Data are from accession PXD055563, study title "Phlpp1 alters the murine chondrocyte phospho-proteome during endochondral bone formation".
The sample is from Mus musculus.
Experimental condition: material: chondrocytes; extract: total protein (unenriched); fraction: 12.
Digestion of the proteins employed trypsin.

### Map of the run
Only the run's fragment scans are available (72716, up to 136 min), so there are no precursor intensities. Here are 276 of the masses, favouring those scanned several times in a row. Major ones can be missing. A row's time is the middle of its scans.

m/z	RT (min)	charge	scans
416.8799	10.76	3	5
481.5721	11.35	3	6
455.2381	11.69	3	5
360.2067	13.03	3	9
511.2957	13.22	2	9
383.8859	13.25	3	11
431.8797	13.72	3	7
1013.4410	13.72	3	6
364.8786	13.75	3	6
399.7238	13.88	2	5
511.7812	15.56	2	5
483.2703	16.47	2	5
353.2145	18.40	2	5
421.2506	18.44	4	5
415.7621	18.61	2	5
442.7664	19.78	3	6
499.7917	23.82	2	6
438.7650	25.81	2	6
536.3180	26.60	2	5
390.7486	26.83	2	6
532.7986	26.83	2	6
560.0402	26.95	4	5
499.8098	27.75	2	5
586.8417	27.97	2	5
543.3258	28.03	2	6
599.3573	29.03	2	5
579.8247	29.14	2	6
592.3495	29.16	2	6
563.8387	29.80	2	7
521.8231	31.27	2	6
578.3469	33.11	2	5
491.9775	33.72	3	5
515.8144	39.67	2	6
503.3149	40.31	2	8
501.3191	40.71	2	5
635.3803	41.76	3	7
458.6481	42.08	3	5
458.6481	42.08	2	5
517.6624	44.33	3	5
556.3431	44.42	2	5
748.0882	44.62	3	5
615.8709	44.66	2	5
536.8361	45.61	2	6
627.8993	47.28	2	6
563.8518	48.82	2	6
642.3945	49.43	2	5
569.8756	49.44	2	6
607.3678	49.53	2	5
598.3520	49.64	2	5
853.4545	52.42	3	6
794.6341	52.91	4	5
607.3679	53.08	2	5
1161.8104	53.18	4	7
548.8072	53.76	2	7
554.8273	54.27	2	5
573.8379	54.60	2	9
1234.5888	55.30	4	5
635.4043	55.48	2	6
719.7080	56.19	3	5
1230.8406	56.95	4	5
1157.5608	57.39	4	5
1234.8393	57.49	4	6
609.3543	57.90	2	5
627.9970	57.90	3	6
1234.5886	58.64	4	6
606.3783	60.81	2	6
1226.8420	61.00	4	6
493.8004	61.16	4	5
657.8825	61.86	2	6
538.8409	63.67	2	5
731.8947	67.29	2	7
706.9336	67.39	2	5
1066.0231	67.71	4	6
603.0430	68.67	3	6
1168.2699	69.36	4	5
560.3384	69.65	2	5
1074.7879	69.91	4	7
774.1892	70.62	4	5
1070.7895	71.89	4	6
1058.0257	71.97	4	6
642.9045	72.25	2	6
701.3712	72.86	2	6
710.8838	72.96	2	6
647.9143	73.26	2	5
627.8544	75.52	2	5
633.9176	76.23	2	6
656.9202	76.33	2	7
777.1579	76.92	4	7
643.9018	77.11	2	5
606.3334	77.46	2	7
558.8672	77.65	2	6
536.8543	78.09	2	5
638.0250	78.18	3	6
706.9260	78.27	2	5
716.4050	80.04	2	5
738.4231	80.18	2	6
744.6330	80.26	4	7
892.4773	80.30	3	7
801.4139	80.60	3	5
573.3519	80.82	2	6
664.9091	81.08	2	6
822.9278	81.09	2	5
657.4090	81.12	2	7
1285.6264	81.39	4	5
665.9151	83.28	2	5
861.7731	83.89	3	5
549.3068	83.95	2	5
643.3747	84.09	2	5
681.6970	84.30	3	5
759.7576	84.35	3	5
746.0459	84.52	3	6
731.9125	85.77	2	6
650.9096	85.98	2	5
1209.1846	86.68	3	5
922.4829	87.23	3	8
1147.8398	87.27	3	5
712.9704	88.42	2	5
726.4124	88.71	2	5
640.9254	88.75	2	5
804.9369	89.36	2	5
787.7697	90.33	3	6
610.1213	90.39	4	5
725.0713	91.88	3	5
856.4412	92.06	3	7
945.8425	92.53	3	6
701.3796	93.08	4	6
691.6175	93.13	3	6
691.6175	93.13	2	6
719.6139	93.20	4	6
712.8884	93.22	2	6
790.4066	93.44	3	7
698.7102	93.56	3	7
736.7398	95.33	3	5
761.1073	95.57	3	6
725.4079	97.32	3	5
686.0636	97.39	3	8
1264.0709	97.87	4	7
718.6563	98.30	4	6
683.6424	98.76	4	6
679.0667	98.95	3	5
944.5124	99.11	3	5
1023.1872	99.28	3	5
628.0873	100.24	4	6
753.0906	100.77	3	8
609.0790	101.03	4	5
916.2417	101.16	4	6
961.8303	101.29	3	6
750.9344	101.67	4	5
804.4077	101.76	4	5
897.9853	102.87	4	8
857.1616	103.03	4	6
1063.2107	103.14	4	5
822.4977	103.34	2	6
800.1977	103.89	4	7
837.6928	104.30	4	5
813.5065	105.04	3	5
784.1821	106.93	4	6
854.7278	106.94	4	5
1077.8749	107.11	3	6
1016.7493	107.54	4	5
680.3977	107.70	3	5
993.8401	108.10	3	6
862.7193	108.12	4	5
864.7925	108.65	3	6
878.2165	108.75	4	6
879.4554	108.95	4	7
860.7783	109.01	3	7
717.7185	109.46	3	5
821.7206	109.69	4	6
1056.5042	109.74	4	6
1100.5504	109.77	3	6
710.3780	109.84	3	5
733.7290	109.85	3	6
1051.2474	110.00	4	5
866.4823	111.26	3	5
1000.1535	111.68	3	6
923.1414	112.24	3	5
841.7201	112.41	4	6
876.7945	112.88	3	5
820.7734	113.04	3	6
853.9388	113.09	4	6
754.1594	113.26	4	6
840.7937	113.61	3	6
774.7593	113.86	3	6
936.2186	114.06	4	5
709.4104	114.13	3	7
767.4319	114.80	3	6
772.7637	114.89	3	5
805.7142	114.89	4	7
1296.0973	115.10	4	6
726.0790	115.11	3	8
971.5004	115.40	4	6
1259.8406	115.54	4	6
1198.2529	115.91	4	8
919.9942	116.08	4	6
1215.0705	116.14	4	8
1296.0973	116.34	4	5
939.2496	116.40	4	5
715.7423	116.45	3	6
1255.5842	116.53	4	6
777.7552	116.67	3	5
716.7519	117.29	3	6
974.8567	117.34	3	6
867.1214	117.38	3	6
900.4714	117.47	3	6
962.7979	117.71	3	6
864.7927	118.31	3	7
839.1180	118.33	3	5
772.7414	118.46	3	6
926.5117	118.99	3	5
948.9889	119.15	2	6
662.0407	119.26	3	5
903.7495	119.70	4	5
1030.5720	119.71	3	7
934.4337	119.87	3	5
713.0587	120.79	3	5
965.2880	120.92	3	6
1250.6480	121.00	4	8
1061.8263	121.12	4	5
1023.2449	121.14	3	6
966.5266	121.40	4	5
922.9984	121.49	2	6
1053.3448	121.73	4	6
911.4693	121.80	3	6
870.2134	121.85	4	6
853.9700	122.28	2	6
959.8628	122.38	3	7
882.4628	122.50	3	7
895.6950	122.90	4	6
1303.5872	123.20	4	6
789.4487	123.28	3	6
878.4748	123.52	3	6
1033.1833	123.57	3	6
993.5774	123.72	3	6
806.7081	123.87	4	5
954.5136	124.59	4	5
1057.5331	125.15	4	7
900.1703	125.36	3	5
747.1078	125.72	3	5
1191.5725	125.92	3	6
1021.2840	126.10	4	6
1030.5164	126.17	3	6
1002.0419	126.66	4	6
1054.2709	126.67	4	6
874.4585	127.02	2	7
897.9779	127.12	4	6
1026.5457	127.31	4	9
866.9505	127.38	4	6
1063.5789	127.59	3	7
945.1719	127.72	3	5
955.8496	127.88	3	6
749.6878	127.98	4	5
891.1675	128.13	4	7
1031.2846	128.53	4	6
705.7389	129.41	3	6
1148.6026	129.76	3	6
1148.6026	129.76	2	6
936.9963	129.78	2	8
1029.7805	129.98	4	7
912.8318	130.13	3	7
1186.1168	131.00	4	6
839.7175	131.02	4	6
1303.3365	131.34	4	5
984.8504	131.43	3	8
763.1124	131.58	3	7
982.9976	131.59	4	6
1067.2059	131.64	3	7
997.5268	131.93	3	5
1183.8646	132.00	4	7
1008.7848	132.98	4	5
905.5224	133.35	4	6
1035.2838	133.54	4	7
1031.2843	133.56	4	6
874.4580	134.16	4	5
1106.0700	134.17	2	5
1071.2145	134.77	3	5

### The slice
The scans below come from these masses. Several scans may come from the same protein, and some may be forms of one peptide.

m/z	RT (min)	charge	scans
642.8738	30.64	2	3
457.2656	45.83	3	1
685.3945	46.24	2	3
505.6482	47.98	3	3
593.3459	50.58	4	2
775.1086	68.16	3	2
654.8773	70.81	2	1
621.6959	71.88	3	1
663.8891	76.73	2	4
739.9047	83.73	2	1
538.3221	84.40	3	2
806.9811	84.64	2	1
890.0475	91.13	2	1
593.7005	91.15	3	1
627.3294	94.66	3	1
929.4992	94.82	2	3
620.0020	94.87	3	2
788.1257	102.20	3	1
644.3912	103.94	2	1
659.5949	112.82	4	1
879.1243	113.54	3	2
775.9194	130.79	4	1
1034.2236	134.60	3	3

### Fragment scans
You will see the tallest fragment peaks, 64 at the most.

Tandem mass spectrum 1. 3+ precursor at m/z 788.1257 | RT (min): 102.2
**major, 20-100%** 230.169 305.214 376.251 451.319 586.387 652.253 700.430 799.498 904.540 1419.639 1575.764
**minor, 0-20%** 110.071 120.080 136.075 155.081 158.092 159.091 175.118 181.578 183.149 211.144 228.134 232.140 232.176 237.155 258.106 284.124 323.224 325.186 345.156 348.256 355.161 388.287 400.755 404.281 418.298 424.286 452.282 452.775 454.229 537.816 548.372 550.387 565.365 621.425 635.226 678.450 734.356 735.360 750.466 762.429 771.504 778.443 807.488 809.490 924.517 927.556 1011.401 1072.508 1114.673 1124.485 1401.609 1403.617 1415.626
Top hit: [+304.2071]-APLNVQFSSPLPGEAVK[+304.2071], firm
Fragment ions: immonium F 120.080, PG internal 155.081, PL-CO internal 183.149, PL internal 211.144, LN internal 228.134, GEA internal 258.106, PGE internal 284.124, intact tag 305.214, PLN internal 325.186, a1 348.256, PGEA internal 355.161, b1 376.251, y1 451.319, y6^2 452.775, PGEAV internal 454.229, y2 550.387, b3 586.387, y3 621.425, b4 700.430, y4 750.466, a5 771.504, b5 799.498, y5 807.488, y6 904.540, b6 927.556, y8 1114.673
Looks chimeric with: [+304.2071]-FILMDC[+57.0215]MEGR, charge 2, m/z 788.39; its peaks: y1 175.118, y2 232.140, b2 565.365, y5 652.253, b3 678.450, b4 809.490, b5 924.517, y8 1011.401, y9 1124.485

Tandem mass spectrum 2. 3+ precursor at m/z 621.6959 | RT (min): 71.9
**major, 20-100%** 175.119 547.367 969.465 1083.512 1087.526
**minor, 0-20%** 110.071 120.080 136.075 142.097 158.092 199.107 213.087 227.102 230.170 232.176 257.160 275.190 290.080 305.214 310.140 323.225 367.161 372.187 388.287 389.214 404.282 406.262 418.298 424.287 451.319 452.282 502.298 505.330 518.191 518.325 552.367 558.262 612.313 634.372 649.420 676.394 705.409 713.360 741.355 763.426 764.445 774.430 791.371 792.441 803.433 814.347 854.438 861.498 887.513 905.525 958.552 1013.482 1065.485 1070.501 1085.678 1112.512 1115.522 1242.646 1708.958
Top hit: [+304.2071]-TVEASLPPDPTK[+304.2071], firm
Fragment ions: intact tag 305.214, b1 406.262, y1 451.319, b2 505.330, y2 552.367, b3 634.372, y3 649.420, b4 705.409, y4 764.445, b5-H2O 774.430, b5 792.441, y5 861.498, b6-H2O 887.513, b6 905.525, y6 958.552

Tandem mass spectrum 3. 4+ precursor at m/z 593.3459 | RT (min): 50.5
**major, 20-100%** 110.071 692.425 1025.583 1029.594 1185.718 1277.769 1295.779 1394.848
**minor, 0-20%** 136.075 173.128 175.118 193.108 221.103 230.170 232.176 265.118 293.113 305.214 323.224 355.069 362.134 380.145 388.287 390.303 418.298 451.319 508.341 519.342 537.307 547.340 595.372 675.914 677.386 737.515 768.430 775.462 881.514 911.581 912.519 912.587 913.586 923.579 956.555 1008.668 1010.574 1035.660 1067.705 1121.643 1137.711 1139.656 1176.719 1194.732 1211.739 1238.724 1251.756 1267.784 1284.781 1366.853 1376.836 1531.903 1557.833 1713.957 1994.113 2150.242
Top hit: [+304.2071]-K[+304.2071]GEITGTVHM[+15.9949]PSGK[+304.2071], firm
Fragment ions: immonium H 110.071, intact tag 305.214, y1 451.319, y2 508.341, y3 595.372, y4 692.425, b1 737.515, y5-CH4SO 775.462, y6-CH4SO 912.519, b3 923.579, b5 1137.711, b6-H2O 1176.719, b6 1194.732, a7 1267.784, b7-H2O 1277.769, b7 1295.779, a8 1366.853, b8-H2O 1376.836, b8 1394.848, b9 1531.903

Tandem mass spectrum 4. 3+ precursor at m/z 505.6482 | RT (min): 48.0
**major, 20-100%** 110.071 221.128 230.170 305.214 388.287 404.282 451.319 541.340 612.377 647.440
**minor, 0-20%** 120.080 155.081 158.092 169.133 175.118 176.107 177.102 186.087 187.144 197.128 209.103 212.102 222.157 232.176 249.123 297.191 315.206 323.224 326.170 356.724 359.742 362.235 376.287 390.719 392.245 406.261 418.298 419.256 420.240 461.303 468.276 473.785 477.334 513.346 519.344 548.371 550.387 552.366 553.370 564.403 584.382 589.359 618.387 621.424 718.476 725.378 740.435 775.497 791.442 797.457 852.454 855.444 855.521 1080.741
Top hit: [+304.2071]-VHAQGPGLK[+304.2071], firm
Fragment ions: immonium H 110.071, GP internal 155.081, QG-CO internal 158.092, QG internal 186.087, HA internal 209.103, GPG internal 212.102, intact tag 305.214, y4^2 359.742, a1 376.287, b5-NH3^2 390.719, b1 404.282, y1 451.319, a2 513.346, b2 541.340, y2 564.403, a3 584.382, b3 612.377, y3 621.424, y4 718.476, b4 740.435, y5 775.497, b5 797.457

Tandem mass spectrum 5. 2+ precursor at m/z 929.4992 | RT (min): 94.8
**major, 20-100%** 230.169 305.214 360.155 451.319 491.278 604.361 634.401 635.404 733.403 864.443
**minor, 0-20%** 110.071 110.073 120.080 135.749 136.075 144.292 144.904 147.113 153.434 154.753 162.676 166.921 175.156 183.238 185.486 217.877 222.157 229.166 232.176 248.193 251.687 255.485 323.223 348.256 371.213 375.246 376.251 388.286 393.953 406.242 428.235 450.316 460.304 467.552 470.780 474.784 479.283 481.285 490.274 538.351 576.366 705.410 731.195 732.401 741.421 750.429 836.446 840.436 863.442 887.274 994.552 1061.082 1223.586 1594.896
Top hit: [+304.2071]-ADIEMPFDPSK[+304.2071], firm
Fragment ions: immonium F 120.080, intact tag 305.214, a1 348.256, PFD internal 360.155, b1 376.251, y1 451.319, b2 491.278, y2 538.351, a3 576.366, b3 604.361, y3 635.404, a4 705.410, b4 733.403, y4 750.429, a5 836.446, b5 864.443, y6 994.552, b8 1223.586

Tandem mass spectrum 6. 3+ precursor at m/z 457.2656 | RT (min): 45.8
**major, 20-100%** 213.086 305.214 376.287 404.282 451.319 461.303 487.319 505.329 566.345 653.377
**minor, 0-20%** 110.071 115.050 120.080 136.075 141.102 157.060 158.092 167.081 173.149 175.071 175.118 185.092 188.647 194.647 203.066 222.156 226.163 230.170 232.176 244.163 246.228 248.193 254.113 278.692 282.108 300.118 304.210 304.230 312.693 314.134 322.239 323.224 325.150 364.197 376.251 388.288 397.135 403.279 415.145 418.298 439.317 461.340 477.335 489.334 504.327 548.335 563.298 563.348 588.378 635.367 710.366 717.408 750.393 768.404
Top hit: [+304.2071]-VTPDSDK[+304.2071], firm
Fragment ions: DS-CO internal 175.071, PD-CO internal 185.092, DS internal 203.066, PD internal 213.086, y1^2 226.163, PDS-H2O internal 282.108, PDS internal 300.118, intact tag 305.214, TPD internal 314.134, a1 376.287, b1 404.282, PDSD internal 415.145, y1 451.319, a2 477.335, b2-H2O 487.319, b2 505.329, y2-H2O 548.335, y2 566.345, y3-H2O 635.367, y3 653.377, b4 717.408, y4-H2O 750.393, y4 768.404

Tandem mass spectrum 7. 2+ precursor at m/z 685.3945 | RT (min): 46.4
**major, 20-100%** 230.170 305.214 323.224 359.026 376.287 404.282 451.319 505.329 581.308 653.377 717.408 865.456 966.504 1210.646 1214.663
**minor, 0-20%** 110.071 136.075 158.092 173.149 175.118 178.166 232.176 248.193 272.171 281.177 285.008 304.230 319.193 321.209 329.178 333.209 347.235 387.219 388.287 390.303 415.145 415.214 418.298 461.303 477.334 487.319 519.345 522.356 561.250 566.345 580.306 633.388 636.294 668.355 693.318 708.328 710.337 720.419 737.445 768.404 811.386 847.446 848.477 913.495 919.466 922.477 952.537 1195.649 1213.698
The same neutral mass as scan 6, in a different charge state. The peaks in common include that scan's b1, b2, b4, y1, y2, y3 and y4.
Top hit: [+304.2071]-VTPDSDK[+304.2071], firm
Fragment ions: intact tag 305.214, a1 376.287, b1 404.282, PDSD internal 415.145, y1 451.319, a2 477.334, b2-H2O 487.319, b2 505.329, y2 566.345, y3 653.377, b4 717.408, y4 768.404, y5-H2O 847.446, y5 865.456, b6 919.466, y6 966.504

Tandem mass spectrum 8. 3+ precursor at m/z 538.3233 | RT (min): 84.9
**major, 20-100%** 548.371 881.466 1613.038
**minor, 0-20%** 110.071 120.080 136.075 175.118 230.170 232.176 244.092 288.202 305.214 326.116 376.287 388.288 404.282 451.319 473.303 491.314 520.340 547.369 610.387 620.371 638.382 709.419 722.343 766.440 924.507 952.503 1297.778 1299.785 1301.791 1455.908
Top hit: [+304.2071]-VSFAGDAIPK[+304.2071], firm
Fragment ions: immonium F 120.080, AGD internal 244.092, intact tag 305.214, a1 376.287, b1 404.282, y1 451.319, b2-H2O 473.303, b2 491.314, y2 548.371, a3 610.387, b3-H2O 620.371, b3 638.382, b4 709.419, b5 766.440, b6 881.466, a7 924.507, b7 952.503

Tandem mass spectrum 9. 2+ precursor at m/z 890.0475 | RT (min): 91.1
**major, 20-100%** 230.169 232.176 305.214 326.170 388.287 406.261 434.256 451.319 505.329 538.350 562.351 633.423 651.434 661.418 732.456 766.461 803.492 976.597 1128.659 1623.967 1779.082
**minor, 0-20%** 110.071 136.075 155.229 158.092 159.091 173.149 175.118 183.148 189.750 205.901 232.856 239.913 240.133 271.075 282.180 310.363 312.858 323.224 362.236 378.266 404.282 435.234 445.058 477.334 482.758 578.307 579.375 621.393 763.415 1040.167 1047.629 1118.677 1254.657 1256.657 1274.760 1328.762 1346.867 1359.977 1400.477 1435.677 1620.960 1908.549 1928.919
Top hit: [+304.2071]-TVGVAAPLDLSK[+304.2071], firm
Fragment ions: AAP internal 240.133, APL internal 282.180, intact tag 305.214, PLD internal 326.170, a1 378.266, b1 406.261, y1 451.319, a2 477.334, b2 505.329, y2 538.350, b3 562.351, y3-H2O 633.423, y3 651.434, b4 661.418, b5 732.456, y4 766.461, b6 803.492, y6 976.597, y7 1047.629, y8 1118.677, b9 1128.659, y10 1274.760, b11 1328.762, precursor 1779.082

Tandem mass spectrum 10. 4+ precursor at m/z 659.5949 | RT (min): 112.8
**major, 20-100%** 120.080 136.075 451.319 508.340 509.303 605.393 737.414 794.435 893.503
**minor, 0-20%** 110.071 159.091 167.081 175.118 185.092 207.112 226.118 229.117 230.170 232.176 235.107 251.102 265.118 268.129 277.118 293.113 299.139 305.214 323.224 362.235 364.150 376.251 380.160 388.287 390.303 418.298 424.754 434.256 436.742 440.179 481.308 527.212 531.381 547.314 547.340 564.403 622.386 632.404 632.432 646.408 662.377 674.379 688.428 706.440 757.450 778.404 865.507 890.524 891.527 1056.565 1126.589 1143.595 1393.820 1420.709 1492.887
Top hit: [+304.2071]-GFLDGVYSFEYYPSTPGK[+304.2071], firm
Fragment ions: immonium F 120.080, immonium Y 136.075, PS-H2O internal 167.081, PS internal 185.092, SF-CO internal 207.112, LD internal 229.117, SF internal 235.107, YS internal 251.102, EY-CO internal 265.118, FE internal 277.118, EY internal 293.113, intact tag 305.214, b1 362.235, SFE internal 364.150, FEY internal 440.179, y1 451.319, a2 481.308, y2 508.340, b2 509.303, YSFE internal 527.212, y3 605.393, b3 622.386, y4-H2O 688.428, y4 706.440, b4 737.414, b5 794.435, a6 865.507, y6 890.524, b6 893.503, b7 1056.565, b8 1143.595

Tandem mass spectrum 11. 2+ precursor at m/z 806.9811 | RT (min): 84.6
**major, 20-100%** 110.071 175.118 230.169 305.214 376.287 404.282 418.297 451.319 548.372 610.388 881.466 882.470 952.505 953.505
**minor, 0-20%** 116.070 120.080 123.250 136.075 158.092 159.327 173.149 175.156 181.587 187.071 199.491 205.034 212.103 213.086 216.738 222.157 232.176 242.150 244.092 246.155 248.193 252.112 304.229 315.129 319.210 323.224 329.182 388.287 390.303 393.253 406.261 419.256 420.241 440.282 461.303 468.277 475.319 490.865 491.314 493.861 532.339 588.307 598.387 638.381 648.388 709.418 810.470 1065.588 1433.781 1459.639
Same neutral mass as scan 8, at another charge and at about the same time. The peaks in common include scan 8's b1, b2, b3, b4, b6, b7, y1 and y2.
Top hit: [+304.2071]-VSFAGDAIPK[+304.2071], firm
Fragment ions: immonium F 120.080, AGD internal 244.092, intact tag 305.214, AGDA internal 315.129, a1 376.287, b1 404.282, y1 451.319, b2 491.314, y2 548.372, a3 610.388, b3 638.381, b4 709.418, b6 881.466, b7 952.505, b7 M+1 953.505, b8 1065.588

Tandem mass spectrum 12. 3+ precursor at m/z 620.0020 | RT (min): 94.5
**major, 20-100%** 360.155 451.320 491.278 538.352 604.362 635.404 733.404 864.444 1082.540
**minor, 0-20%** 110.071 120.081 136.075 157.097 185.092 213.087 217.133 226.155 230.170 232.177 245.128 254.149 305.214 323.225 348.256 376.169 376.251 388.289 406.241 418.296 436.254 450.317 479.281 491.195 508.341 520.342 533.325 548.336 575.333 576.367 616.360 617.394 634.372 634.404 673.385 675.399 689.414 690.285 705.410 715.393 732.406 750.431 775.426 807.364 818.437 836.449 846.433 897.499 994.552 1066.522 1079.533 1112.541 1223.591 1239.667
Same neutral mass as scan 5, at another charge and at about the same time. Recurring here: that scan's b4, b5, b8, y1, y2, y3, y4 and y6.
Top hit: [+304.2071]-ADIEMPFDPSK[+304.2071], firm
Fragment ions: immonium F 120.081, PS-CO internal 157.097, PS internal 185.092, DP internal 213.087, PF-CO internal 217.133, PF internal 245.128, intact tag 305.214, a1 348.256, PFD internal 360.155, MPF internal 376.169, b1 376.251, y1 451.320, MPFD internal 491.195, b2 491.278, y2-H2O 520.342, y2 538.352, a3 576.367, b3 604.362, y3-H2O 617.394, y3 635.404, a4 705.410, b4-H2O 715.393, b4 733.404, y4 750.431, a5 836.449, b5-H2O 846.433, b5 864.444, y5 897.499, y6 994.552, b8 1223.591

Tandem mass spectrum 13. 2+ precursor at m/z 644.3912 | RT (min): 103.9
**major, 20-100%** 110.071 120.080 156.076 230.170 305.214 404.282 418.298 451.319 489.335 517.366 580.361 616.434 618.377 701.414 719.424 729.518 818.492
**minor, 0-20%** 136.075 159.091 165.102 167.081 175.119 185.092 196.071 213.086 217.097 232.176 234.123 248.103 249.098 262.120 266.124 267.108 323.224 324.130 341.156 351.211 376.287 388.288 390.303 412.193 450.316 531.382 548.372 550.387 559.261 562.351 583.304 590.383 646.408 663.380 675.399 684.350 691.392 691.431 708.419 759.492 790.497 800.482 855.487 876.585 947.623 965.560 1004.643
Top hit: [+304.2071]-VIVLFAGQH, firm
Fragment ions: immonium H 110.071, immonium F 120.080, y1 156.076, y2-H2O 266.124, y2-NH3 267.108, intact tag 305.214, y3-NH3 324.130, y3 341.156, a1 376.287, b1 404.282, y4 412.193, b2 517.366, y5 559.261, b3 616.434, b4 729.518, b5 876.585, b6 947.623, b7 1004.643

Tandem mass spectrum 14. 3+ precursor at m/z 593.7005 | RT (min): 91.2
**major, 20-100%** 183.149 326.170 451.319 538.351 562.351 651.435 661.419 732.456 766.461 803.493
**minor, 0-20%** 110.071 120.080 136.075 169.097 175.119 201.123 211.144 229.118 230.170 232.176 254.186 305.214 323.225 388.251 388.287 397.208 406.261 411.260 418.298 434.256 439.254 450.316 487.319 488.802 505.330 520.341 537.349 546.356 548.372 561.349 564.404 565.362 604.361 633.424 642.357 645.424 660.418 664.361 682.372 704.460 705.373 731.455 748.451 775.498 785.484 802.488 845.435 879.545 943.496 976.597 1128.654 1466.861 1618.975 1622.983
The same neutral mass as scan 9, at another charge and at about the same time. Recurring here: that scan's b5, b6, b9, y1, y2, y3, y4 and y6.
Top hit: [+304.2071]-TVGVAAPLDLSK[+304.2071], firm
Fragment ions: AP internal 169.097, PL-CO internal 183.149, LS internal 201.123, PL internal 211.144, LD internal 229.118, intact tag 305.214, PLD internal 326.170, APLD internal 397.208, b1 406.261, PLDL internal 439.254, y1 451.319, b2-H2O 487.319, y6^2 488.802, b2 505.330, y2-H2O 520.341, y2 538.351, b3 562.351, y3-H2O 633.424, y3 651.435, b4 661.419, a5 704.460, b5 732.456, y4-H2O 748.451, y4 766.461, a6 775.498, b6-H2O 785.484, b6 803.493, y5 879.545, y6 976.597, b9 1128.654

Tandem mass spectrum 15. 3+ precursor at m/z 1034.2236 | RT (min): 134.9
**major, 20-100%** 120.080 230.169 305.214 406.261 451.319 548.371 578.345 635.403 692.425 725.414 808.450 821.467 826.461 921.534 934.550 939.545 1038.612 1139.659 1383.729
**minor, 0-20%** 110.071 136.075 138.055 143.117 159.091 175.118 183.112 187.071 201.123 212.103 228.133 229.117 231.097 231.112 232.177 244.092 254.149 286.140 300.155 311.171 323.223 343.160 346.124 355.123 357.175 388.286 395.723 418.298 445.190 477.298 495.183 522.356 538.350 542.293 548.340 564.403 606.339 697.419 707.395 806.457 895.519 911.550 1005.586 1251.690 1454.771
Top hit: [+304.2071]-TATFTIVTEDAGEGGLDLAIEGPSK[+304.2071], firm
Fragment ions: immonium F 120.080, VT-H2O internal 183.112, DA internal 187.071, VT internal 201.123, GGL internal 228.133, LD internal 229.117, TE internal 231.097, DAG internal 244.092, GLD internal 286.140, DLA internal 300.155, intact tag 305.214, GGLD internal 343.160, TED internal 346.124, EGGL internal 357.175, b1 406.261, VTED internal 445.190, y1 451.319, b2 477.298, y2 538.350, b3 578.345, y3 635.403, y4 692.425, a4 697.419, b4 725.414, b5-H2O 808.450, y5 821.467, b5 826.461, a6 911.550, b6-H2O 921.534, y6 934.550, b6 939.545, y7 1005.586, b7 1038.612, b8 1139.659, b10 1383.729, b11 1454.771

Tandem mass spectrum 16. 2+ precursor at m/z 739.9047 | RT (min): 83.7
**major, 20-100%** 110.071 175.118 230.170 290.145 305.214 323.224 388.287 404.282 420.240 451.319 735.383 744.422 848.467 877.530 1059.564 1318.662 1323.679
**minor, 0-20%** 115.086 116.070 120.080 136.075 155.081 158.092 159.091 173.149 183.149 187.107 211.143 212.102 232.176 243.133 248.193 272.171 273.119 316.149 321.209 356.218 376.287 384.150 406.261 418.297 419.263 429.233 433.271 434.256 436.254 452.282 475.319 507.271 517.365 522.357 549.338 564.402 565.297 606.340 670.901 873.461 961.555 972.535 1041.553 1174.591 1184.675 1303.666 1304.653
Top hit: [+304.2071]-N[+0.9840]SVELLVEDR, firm
Fragment ions: y1-NH3 158.092, y1 175.118, y2-NH3 273.119, y2 290.145, intact tag 305.214, SVE internal 316.149, ELL internal 356.218, b1 420.240, SVEL internal 429.233, b2 507.271, b3 606.340, b4 735.383, y6 744.422, b5 848.467, y7 873.461, b6 961.555, y8 972.535, y9-H2O 1041.553, y9 1059.564

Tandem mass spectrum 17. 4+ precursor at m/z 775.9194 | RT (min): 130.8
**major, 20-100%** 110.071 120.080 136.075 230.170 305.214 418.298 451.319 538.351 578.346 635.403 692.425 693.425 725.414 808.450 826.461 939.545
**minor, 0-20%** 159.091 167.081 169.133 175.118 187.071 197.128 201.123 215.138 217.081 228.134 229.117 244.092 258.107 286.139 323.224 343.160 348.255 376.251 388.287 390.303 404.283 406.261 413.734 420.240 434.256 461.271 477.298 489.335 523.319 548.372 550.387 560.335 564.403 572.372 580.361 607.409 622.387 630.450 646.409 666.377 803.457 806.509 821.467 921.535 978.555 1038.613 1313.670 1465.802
The same neutral mass as scan 15, at another charge, but 4 min earlier. Shared peaks include scan 15's b5, b6, b7, y1, y2, y3, y4 and y5.
Top hit: [+304.2071]-TATFTIVTEDAGEGGLDLAIEGPSK[+304.2071], firm
Fragment ions: immonium F 120.080, DA internal 187.071, TI-H2O internal 197.128, VT internal 201.123, TI internal 215.138, GGL internal 228.134, LD internal 229.117, DAG internal 244.092, AGE internal 258.107, GLD internal 286.139, intact tag 305.214, GGLD internal 343.160, b1 406.261, y1 451.319, b2 477.298, y2 538.351, b3-H2O 560.335, b3 578.346, y3 635.403, y4 692.425, b4 725.414, y5-H2O 803.457, b5-H2O 808.450, y5 821.467, b5 826.461, b6-H2O 921.535, b6 939.545, b7 1038.613

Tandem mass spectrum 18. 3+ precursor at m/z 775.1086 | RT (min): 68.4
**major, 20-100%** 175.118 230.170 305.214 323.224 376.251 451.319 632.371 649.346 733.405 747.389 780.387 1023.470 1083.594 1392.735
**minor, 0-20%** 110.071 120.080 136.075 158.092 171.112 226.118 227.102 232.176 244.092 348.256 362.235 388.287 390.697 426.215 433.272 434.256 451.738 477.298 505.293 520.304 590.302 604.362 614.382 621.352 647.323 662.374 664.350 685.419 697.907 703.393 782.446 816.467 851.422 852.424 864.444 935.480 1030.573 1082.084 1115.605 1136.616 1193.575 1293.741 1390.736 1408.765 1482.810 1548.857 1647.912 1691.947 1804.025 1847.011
Top hit: [+304.2071]-ATPEIVDNK[+304.2071]DGTVTVR, firm
Fragment ions: y1-NH3 158.092, y1 175.118, intact tag 305.214, a1 348.256, b1 376.251, b2 477.298, y6 632.371, DNK[+304.2071] internal 662.374, b4 703.393, b7 1030.573, y9 1293.741, y10 1408.765, b10 1691.947, y14 1847.011

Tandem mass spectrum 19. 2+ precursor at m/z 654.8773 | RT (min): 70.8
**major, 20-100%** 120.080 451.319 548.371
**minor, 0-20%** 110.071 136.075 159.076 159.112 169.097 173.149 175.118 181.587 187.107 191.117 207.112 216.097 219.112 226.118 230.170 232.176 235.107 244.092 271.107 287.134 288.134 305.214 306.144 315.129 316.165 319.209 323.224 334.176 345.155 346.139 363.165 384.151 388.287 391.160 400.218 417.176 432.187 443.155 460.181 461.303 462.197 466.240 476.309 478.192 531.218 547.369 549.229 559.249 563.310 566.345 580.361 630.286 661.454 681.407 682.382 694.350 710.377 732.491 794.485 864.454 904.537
Against scan 11, the neutral mass is about 304.21 Da lighter. Shared peaks include scan 11's y1 and y2. Shifted by that mass: that scan's b2 to 187.107, b3 to 334.176.
Top hit: VSFAGDAIPK[+304.2071], firm
Fragment ions: immonium F 120.080, a2 159.112, b2-H2O 169.097, b2 187.107, FA-CO internal 191.117, SF-CO internal 207.112, FA internal 219.112, SF internal 235.107, AGD internal 244.092, SFA-H2O internal 288.134, intact tag 305.214, SFA internal 306.144, AGDA internal 315.129, b3-H2O 316.165, b3 334.176, SFAG internal 363.165, FAGD internal 391.160, y1 451.319, y2 548.371, b6-H2O 559.249, b7-H2O 630.286, y3 661.454, y4 732.491, y6 904.537

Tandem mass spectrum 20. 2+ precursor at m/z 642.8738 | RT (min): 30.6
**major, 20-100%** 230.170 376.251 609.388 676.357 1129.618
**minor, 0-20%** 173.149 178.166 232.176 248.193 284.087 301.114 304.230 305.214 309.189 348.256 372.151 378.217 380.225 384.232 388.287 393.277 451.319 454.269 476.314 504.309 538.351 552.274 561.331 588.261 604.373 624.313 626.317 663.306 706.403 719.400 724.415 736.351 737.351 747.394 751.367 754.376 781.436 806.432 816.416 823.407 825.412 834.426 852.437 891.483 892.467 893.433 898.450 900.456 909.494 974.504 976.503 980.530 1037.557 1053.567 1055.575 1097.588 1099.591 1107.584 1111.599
Top hit: [+304.2071]-AQGDASK[+304.2071], firm
Fragment ions: QGD internal 301.114, intact tag 305.214, a1 348.256, QGDA internal 372.151, b1 376.251, y1 451.319, a2 476.314, b2 504.309, y2 538.351, b3 561.331, y3 609.388, b4 676.357, y4-H2O 706.403, a5 719.400, y4 724.415, b5 747.394, y5 781.436, a6 806.432, b6-H2O 816.416, b6 834.426, y6-H2O 891.483, y6-NH3 892.467, y6 909.494

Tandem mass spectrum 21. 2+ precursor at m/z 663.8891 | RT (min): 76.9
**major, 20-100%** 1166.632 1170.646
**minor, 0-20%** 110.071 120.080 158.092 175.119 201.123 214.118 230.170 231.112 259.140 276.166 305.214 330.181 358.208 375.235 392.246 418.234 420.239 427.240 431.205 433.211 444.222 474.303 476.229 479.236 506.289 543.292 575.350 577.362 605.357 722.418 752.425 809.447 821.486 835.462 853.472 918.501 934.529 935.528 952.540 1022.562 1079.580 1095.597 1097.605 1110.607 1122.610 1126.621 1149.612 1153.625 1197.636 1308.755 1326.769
Top hit: [+304.2071]-SNVFTVVTR, firm
Fragment ions: immonium F 120.080, y1-NH3 158.092, y1 175.119, y2-NH3 259.140, y2 276.166, intact tag 305.214, y3-NH3 358.208, y3 375.235, b1 392.246, y4 474.303, b2 506.289, y5 575.350, a3 577.362, b3 605.357, y6 722.418, b4 752.425, y7 821.486, b5-H2O 835.462, b5 853.472, y8-NH3 918.501, b6-H2O 934.529, y8 935.528, b6 952.540, precursor 1326.769

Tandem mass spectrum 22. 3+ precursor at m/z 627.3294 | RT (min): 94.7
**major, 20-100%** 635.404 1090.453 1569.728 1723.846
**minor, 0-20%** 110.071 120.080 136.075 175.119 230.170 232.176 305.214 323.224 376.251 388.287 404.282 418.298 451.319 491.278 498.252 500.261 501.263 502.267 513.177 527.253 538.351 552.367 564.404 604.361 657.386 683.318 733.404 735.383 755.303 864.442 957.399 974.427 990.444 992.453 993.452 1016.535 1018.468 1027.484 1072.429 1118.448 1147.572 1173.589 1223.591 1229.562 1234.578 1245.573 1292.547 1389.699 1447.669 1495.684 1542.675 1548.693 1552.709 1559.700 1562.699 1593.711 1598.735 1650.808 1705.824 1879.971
Relative to scan 12, the neutral mass is about 21.98 Da heavier. The peaks in common include scan 12's b1, b2, b3, b4, b5, y1, y2 and y3. Moved by the same mass: that scan's b8 to 1245.573, y6 to 1016.535.
Top hit: [+304.2071]-ADIEMPFDPSK[+304.2071] + a sodium ion in place of a proton (+21.982 Da) (site open), good
Fragment ions: immonium F 120.080, intact tag 305.214, b1 376.251, y1 451.319, b2 491.278, y6-NH3^2 500.261, MPFD[+21.9819] internal 513.177, y2 538.351, b3 604.361, y3 635.404, b4 733.404, b5 864.442, y6 1016.535, y7 1147.572, b8 1245.573, y9 1389.699, precursor 1879.971

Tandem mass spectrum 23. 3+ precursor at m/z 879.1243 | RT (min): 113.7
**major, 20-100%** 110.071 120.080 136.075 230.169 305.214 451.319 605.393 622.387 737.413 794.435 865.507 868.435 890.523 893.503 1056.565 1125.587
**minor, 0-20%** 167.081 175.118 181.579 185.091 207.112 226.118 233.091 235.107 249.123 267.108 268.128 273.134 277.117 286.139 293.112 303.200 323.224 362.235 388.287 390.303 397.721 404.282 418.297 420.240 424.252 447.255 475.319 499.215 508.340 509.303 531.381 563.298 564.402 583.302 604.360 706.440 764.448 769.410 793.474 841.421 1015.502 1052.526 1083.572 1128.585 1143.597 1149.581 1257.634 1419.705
The same neutral mass as scan 10, at another charge. Recurring here: scan 10's b6, b7, b8, y1, y2, y3, y4 and y6.
Top hit: [+304.2071]-GFLDGVYSFEYYPSTPGK[+304.2071], firm
Fragment ions: immonium F 120.080, immonium Y 136.075, PS-H2O internal 167.081, PS internal 185.091, SF-CO internal 207.112, SF internal 235.107, FE-CO internal 249.123, FE internal 277.117, LDG internal 286.139, EY internal 293.112, y3^2 303.200, intact tag 305.214, b1 362.235, y1 451.319, y2 508.340, b2 509.303, y3 605.393, b3 622.387, y4 706.440, b4 737.413, y5 793.474, b5 794.435, a6 865.507, y6 890.523, b6 893.503, b7 1056.565, b8-H2O 1125.587, b8 1143.597, b10 1419.705

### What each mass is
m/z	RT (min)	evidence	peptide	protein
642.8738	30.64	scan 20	[+304.2071]-AQGDASK[+304.2071]	Flnb
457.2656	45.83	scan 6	[+304.2071]-VTPDSDK[+304.2071]	Flnb
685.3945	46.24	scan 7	[+304.2071]-VTPDSDK[+304.2071]	Flnb
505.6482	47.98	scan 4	[+304.2071]-VHAQGPGLK[+304.2071]	Flnb
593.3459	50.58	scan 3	[+304.2071]-K[+304.2071]GEITGTVHM[+15.9949]PSGK[+304.2071]	Flnb
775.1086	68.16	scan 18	[+304.2071]-ATPEIVDNK[+304.2071]DGTVTVR	Flnb
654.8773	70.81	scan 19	VSFAGDAIPK[+304.2071]	Flnb
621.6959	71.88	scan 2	[+304.2071]-TVEASLPPDPTK[+304.2071]	Flnb
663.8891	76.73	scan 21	[+304.2071]-SNVFTVVTR	Flnb
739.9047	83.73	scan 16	[+304.2071]-N[+0.9840]SVELLVEDR	Flnb
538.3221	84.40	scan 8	[+304.2071]-VSFAGDAIPK[+304.2071]	Flnb
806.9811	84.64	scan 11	[+304.2071]-VSFAGDAIPK[+304.2071]	Flnb
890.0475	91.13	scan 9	[+304.2071]-TVGVAAPLDLSK[+304.2071]	Flnb
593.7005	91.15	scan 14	[+304.2071]-TVGVAAPLDLSK[+304.2071]	Flnb
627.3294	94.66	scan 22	[+304.2071]-ADIEMPFDPSK[+304.2071] with a sodium ion in place of a proton (+21.982 Da) (unlocalised)	Flnb
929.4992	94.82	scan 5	[+304.2071]-ADIEMPFDPSK[+304.2071]	Flnb
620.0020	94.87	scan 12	[+304.2071]-ADIEMPFDPSK[+304.2071]	Flnb
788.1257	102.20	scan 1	[+304.2071]-APLNVQFSSPLPGEAVK[+304.2071]	Flnb
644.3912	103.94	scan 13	[+304.2071]-VIVLFAGQH	Flnb
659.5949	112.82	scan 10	[+304.2071]-GFLDGVYSFEYYPSTPGK[+304.2071]	Flnb
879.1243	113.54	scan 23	[+304.2071]-GFLDGVYSFEYYPSTPGK[+304.2071]	Flnb
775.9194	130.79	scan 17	[+304.2071]-TATFTIVTEDAGEGGLDLAIEGPSK[+304.2071]	Flnb
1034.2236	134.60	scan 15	[+304.2071]-TATFTIVTEDAGEGGLDLAIEGPSK[+304.2071]	Flnb

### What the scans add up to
- Scans 1, 2, 3, 4, 5, 6, 7, 8, 9, 10, 11, 12, 13, 14, 15, 16, 17, 18, 19, 20, 21, 22 and 23: 15 peptides of Filamin-B (Flnb, Q80X90). These scans cover residues 305-311, 329-337, 350-356, 400-409, 430-439, 505-522, 878-894, 935-946, 1031-1042, 1125-1135, 1331-1339, 1346-1354, 1757-1770, 1772-1787 and 1839-1863 of its 2602 residues.